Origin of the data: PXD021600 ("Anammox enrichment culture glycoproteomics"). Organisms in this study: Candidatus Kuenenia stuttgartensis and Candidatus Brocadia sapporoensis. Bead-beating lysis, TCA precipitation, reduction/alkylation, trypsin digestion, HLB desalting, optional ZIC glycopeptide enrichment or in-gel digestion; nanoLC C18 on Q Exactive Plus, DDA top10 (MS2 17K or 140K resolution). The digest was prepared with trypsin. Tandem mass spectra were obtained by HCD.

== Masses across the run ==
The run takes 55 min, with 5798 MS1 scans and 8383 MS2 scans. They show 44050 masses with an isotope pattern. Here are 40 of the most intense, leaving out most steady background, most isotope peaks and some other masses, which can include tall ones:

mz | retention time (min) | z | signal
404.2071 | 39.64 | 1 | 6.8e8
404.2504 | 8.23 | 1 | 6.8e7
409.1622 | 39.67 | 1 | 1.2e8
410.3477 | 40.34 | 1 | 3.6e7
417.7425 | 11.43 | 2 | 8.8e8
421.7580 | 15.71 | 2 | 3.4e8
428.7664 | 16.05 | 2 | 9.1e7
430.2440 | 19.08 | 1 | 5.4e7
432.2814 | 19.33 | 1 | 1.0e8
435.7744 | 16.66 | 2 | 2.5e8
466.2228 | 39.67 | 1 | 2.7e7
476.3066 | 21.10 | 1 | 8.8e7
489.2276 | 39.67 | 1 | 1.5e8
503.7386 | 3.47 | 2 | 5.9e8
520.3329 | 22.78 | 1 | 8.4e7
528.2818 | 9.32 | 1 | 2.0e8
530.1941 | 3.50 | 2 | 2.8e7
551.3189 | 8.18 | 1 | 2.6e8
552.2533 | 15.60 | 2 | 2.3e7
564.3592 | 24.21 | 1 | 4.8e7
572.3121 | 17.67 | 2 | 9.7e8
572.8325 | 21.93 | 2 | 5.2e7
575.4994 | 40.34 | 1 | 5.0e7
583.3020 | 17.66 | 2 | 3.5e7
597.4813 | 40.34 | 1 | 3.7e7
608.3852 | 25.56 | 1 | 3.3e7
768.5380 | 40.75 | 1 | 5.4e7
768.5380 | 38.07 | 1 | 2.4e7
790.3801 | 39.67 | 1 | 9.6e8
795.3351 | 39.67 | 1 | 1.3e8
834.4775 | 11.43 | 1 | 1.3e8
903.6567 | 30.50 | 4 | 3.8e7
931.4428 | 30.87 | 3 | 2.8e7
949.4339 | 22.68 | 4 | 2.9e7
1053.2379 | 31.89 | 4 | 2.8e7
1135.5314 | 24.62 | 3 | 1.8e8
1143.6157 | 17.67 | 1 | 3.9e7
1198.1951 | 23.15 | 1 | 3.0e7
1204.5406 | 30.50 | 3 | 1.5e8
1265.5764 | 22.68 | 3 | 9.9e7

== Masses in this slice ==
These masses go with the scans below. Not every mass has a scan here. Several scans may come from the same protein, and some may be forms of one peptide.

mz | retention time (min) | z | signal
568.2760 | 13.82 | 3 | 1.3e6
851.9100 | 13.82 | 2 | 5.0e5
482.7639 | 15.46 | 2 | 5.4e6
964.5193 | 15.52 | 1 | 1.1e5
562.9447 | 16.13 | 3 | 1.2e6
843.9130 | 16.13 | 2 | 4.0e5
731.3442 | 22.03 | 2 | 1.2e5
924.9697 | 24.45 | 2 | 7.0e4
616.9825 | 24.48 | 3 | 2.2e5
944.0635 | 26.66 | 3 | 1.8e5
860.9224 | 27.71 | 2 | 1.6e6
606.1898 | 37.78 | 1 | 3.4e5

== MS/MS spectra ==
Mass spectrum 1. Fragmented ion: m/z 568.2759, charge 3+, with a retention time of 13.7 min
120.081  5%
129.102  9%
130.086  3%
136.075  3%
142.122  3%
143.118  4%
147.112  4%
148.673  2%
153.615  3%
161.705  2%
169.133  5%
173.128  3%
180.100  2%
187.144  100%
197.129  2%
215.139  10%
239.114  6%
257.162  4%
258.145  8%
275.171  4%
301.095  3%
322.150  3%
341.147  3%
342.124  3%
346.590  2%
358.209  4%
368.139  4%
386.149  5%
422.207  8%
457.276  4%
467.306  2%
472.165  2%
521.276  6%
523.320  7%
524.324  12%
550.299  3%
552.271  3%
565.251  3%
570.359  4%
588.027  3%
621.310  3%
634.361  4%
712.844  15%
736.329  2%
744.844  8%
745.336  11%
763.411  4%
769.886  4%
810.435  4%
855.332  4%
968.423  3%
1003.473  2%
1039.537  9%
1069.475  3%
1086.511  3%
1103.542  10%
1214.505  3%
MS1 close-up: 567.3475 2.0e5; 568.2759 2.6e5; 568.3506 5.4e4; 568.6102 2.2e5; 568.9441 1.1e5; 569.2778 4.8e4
Peak labels:
187.144,a2
712.844,y12-CH4SO^2
215.139,b2
1103.542,y9
1039.537,y9-CH4SO
129.102,y1-H2O
422.207,y3
258.145,y2-NH3
744.844,y12^2
521.276,y4
239.114,internal TH
386.149,internal M(+15.99)TH
763.411,y6
634.361,y5
147.112,y1
358.209,y3-CH4SO
275.171,y2
570.359,y5-CH4SO
368.139,internal M(+15.99)TH-H2O
457.276,y4-CH4SO
257.162,y2-H2O
1086.511,y9-NH3
130.086,y1-NH3
552.271,y9^2
341.147,internal PDQ
736.329,y12-NH3^2
197.129,b2-H2O
Assignment: TIM(+15.99)THPDQELVM(+15.99)QK
Chance of being right: 0.98
Protein: Big-1 domain-containing protein (BIY37_00310, A0A1V6M3I7)

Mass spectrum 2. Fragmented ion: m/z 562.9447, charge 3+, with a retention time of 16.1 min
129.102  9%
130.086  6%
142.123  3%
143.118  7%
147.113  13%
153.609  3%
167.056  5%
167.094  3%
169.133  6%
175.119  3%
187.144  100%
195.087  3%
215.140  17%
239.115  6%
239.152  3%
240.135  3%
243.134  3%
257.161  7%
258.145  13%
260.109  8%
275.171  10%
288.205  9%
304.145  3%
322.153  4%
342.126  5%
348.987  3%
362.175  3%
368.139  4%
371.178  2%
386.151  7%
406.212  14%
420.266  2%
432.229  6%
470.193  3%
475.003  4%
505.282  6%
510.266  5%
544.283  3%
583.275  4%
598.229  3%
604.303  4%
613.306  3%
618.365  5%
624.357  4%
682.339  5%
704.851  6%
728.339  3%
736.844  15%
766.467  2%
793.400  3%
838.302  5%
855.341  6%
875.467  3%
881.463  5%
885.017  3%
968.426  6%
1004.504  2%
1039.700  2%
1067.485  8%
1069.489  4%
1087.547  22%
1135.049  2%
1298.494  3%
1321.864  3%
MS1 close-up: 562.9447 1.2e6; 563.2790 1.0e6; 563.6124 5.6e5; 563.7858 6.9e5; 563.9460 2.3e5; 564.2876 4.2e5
Relative to scan 1, this peptide measures about 15.99 Da lighter. Recurring here: that scan's b2, y1 and y2. Shifted by that mass, divided by the ion's charge: that scan's y3 to 406.212, y4 to 505.282, y5 to 618.365, y9 to 1087.547, y9^2 to 544.283.
Peak labels:
187.144,a2
1087.547,y9
215.140,b2
736.844,y12^2
406.212,y3
147.113,y1
258.145,y2-NH3
275.171,y2
129.102,y1-H2O
260.109,internal MQ
386.151,internal M(+15.99)TH
257.161,y2-H2O
505.282,y4
130.086,y1-NH3
704.851,y12-CH4SO^2
239.115,internal TH
682.339,internal PDQELV
618.365,y5
368.139,internal M(+15.99)TH-H2O
583.275,internal PDQEL
728.339,y12-NH3^2
875.467,y7
470.193,internal PDQE
544.283,y9^2
243.134,internal EL
362.175,b3
Assignment: TIM(+15.99)THPDQELVMQK
Chance of being right: 0.99
Protein: Big-1 domain-containing protein (BIY37_00310, A0A1V6M3I7)

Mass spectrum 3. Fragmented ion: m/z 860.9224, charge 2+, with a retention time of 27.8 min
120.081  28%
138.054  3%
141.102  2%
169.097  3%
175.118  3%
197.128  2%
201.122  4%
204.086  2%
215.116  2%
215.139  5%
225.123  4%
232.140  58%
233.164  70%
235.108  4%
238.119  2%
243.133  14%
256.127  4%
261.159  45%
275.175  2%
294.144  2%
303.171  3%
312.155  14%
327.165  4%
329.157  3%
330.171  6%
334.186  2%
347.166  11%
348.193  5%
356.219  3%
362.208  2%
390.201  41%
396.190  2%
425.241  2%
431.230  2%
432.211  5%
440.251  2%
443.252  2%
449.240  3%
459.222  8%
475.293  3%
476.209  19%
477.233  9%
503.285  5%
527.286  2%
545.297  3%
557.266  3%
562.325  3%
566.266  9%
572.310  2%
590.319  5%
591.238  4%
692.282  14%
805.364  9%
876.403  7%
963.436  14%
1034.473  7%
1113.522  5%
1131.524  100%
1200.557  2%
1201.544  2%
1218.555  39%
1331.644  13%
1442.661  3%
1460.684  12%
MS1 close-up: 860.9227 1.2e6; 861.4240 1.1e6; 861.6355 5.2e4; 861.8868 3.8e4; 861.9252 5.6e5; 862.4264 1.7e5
Peak labels:
1131.524,y11
233.164,a2
232.140,y2
261.159,b2
390.201,b3
1218.555,y12
120.081,F immonium
476.209,y4
963.436,y9
243.133,internal IE
692.282,y6
1331.644,y13
1460.684,y14
347.166,y3
566.266,y11^2
805.364,y7
876.403,y8
1034.473,y10
1113.522,y11-H2O
503.285,b4
215.139,internal IT
590.319,b5
327.165,internal PASA
256.127,internal SPA
591.238,y5
201.122,internal LS
225.123,internal IE-H2O
169.097,internal PA
557.266,y11-H2O^2
562.325,a5
1442.661,y14-H2O
475.293,a4
329.157,y3-H2O
175.118,y1
356.219,internal IEL
238.119,internal SPA-H2O
362.208,a3
197.128,internal IT-H2O
141.102,internal PA-CO
572.310,b5-H2O
440.251,internal PASAI
215.116,y2-NH3
443.252,internal IELS
Assignment: FIELSPASAITDEN(+0.98)GR
Chance of being right: 0.99
Protein: Big-1 domain-containing protein (BIY37_00310, A0A1V6M3I7)

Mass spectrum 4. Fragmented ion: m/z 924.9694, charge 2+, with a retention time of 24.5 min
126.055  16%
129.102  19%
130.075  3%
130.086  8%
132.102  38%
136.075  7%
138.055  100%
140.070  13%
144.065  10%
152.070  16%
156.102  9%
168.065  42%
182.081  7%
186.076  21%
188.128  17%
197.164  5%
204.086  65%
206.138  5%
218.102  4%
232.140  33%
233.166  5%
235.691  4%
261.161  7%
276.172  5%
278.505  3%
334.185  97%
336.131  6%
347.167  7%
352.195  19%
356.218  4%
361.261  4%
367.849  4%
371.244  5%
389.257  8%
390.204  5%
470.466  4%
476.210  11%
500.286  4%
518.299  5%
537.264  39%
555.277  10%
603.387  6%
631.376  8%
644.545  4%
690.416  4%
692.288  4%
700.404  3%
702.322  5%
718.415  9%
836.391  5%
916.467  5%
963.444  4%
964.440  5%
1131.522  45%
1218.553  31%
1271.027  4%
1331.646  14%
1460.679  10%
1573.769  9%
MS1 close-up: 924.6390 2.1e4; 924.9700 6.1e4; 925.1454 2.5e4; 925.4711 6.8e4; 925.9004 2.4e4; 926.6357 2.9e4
Compared with scan 3, this peptide measures about 128.09 Da heavier. The peaks in common include scan 3's y3, y4, y6, y9, y11, y12, y13 and y14. Shifted by that mass: that scan's b2 to 389.257 (b3 here), b3 to 518.299 (b4 here), b4 to 631.376 (b5 here), b5 to 718.415 (b6 here).
Peak labels:
1131.522,y11
232.140,y2
1218.553,y12
1331.646,y13
476.210,y4
1460.679,y14
1573.769,y15
718.415,b6
389.257,b3
631.376,b5
347.167,y3
603.387,a5
276.172,b2
390.204,internal FIE
371.244,b3-H2O
518.299,b4
916.467,precursor-NH3^2
964.440,y9 M+1
356.218,internal IEL
692.288,y6
500.286,b4-H2O
361.261,a3
963.444,y9
690.416,a6
700.404,b6-H2O
Assignment: KFIELSPASAITDEN(+0.98)GR
Chance of being right: 0.98
Protein: Big-1 domain-containing protein (BIY37_00310, A0A1V6M3I7)

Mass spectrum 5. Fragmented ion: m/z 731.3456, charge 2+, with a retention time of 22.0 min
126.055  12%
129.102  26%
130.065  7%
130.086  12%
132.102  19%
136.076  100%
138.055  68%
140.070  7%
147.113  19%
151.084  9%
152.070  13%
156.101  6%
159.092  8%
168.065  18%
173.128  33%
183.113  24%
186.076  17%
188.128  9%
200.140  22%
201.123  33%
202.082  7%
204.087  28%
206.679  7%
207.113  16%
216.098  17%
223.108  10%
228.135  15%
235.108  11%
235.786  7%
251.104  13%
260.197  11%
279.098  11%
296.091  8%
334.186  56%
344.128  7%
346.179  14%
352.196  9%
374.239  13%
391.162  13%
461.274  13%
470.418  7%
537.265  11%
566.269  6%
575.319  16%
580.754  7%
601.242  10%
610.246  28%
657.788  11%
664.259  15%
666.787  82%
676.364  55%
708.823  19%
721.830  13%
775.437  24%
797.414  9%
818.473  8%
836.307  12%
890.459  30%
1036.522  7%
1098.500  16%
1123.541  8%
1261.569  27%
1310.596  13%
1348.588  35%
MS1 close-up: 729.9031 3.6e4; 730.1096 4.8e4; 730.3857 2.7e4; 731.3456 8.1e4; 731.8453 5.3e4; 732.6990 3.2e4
Peak labels: nothing assigned
Assignment: unidentified

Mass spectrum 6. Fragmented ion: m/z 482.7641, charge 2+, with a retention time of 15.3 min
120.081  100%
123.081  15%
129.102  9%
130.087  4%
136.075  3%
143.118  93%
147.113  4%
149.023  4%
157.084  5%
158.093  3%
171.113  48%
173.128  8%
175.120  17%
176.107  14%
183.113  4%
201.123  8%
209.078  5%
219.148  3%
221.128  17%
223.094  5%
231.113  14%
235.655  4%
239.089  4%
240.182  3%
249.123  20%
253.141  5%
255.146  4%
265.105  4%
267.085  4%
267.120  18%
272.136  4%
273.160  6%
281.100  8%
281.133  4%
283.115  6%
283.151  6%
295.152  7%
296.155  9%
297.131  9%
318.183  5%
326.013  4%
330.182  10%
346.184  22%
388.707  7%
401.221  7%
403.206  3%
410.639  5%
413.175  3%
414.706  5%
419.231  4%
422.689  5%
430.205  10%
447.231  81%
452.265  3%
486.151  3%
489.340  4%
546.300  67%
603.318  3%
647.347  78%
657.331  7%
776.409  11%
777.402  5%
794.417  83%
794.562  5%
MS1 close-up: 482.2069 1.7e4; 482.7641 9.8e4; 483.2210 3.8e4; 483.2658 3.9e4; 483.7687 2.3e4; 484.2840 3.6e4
Peak labels:
120.081,F immonium
143.118,a2
794.417,y7
447.231,y4
647.347,y6
546.300,y5
171.113,b2
346.184,y3
249.123,internal FT
221.128,internal FT-CO
175.120,y1
231.113,internal FT-H2O
776.409,y7-H2O
430.205,y4-NH3
173.128,internal TV-CO
201.123,internal TV
388.707,y7-H2O^2
401.221,b4-H2O
318.183,b3
419.231,b4
183.113,internal TV-H2O
272.136,y2-NH3
158.093,y1-NH3
Assignment: AVFTVTGNR
Chance of being right: 0.95
Protein: Big-1 domain-containing protein (BIY37_00310, A0A1V6M3I7)

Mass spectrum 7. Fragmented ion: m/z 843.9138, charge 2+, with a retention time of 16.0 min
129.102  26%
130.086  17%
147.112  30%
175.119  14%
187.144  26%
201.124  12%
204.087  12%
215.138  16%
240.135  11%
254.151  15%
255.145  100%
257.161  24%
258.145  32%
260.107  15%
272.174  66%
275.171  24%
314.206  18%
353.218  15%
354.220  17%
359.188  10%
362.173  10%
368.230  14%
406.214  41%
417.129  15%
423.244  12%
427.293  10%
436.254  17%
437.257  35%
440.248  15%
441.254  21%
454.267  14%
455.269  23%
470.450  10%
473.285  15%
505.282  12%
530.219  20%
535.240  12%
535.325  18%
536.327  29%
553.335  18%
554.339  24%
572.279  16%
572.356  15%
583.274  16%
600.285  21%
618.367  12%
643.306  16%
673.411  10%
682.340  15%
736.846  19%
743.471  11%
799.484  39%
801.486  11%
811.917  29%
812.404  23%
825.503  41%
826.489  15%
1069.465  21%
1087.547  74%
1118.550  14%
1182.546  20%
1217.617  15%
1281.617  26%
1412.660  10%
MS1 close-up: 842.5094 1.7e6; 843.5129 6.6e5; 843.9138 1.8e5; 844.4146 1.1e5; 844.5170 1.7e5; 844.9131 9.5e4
The same neutral mass as scan 2, in a different charge state and at about the same time. Recurring here: scan 2's b3, y1, y2, y3, y4, y5, y9 and y12^2.
Peak labels:
1087.547,y9
406.214,y3
258.145,y2-NH3
147.112,y1
811.917,precursor-CH4SO^2
187.144,a2
129.102,y1-H2O
1281.617,b11
257.161,y2-H2O
275.171,y2
600.285,b5
1069.465,b9
1182.546,b10
736.846,y12^2
130.086,y1-NH3
583.274,internal PDQEL
215.138,b2
1217.617,b11-CH4SO
682.340,internal PDQELV
1118.550,b10-CH4SO
535.240,b9^2
505.282,y4
618.367,y5
362.173,b3
1412.660,b12
Assignment: TIM(+15.99)THPDQELVMQK
Chance of being right: 0.98
Protein: Big-1 domain-containing protein (BIY37_00310, A0A1V6M3I7)

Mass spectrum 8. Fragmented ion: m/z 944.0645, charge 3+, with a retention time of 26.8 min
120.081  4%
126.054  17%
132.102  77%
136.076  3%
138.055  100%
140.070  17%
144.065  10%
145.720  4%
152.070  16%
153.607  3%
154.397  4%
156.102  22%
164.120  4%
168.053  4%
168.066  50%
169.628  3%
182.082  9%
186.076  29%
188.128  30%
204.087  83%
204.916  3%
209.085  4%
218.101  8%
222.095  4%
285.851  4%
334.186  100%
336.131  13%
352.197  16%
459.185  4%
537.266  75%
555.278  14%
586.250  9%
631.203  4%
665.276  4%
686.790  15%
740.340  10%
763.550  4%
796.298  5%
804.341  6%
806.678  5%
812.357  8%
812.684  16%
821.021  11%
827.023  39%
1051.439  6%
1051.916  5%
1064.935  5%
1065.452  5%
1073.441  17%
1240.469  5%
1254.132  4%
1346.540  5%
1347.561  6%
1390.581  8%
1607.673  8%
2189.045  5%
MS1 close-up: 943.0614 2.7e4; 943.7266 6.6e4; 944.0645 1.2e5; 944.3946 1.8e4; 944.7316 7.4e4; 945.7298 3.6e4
Peak labels: nothing assigned
Assignment: unknown

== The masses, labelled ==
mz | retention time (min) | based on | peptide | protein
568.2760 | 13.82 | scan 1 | TIM(+15.99)THPDQELVM(+15.99)QK | Big-1 domain-containing protein (A0A1V6M3I7)
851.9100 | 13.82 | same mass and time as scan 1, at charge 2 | TIM(+15.99)THPDQELVM(+15.99)QK | Big-1 domain-containing protein (A0A1V6M3I7)
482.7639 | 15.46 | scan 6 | AVFTVTGNR | Big-1 domain-containing protein (A0A1V6M3I7)
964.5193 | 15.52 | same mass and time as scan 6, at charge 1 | AVFTVTGNR | Big-1 domain-containing protein (A0A1V6M3I7)
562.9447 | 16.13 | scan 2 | TIM(+15.99)THPDQELVMQK | Big-1 domain-containing protein (A0A1V6M3I7)
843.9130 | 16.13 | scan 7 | TIM(+15.99)THPDQELVMQK | Big-1 domain-containing protein (A0A1V6M3I7)
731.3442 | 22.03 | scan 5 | unassigned | -
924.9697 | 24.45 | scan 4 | KFIELSPASAITDEN(+0.98)GR | Big-1 domain-containing protein (A0A1V6M3I7)
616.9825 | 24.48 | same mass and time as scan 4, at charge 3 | KFIELSPASAITDEN(+0.98)GR | Big-1 domain-containing protein (A0A1V6M3I7)
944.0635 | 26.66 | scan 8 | unassigned | -
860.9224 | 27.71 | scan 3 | FIELSPASAITDEN(+0.98)GR | Big-1 domain-containing protein (A0A1V6M3I7)
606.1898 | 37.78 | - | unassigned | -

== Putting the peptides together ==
- Scans 1, 2, 3, 4, 6 and 7: 4 peptides of Big-1 domain-containing protein (BIY37_00310, A0A1V6M3I7). These scans cover residues 266-279 and 311-336 of its 475 residues.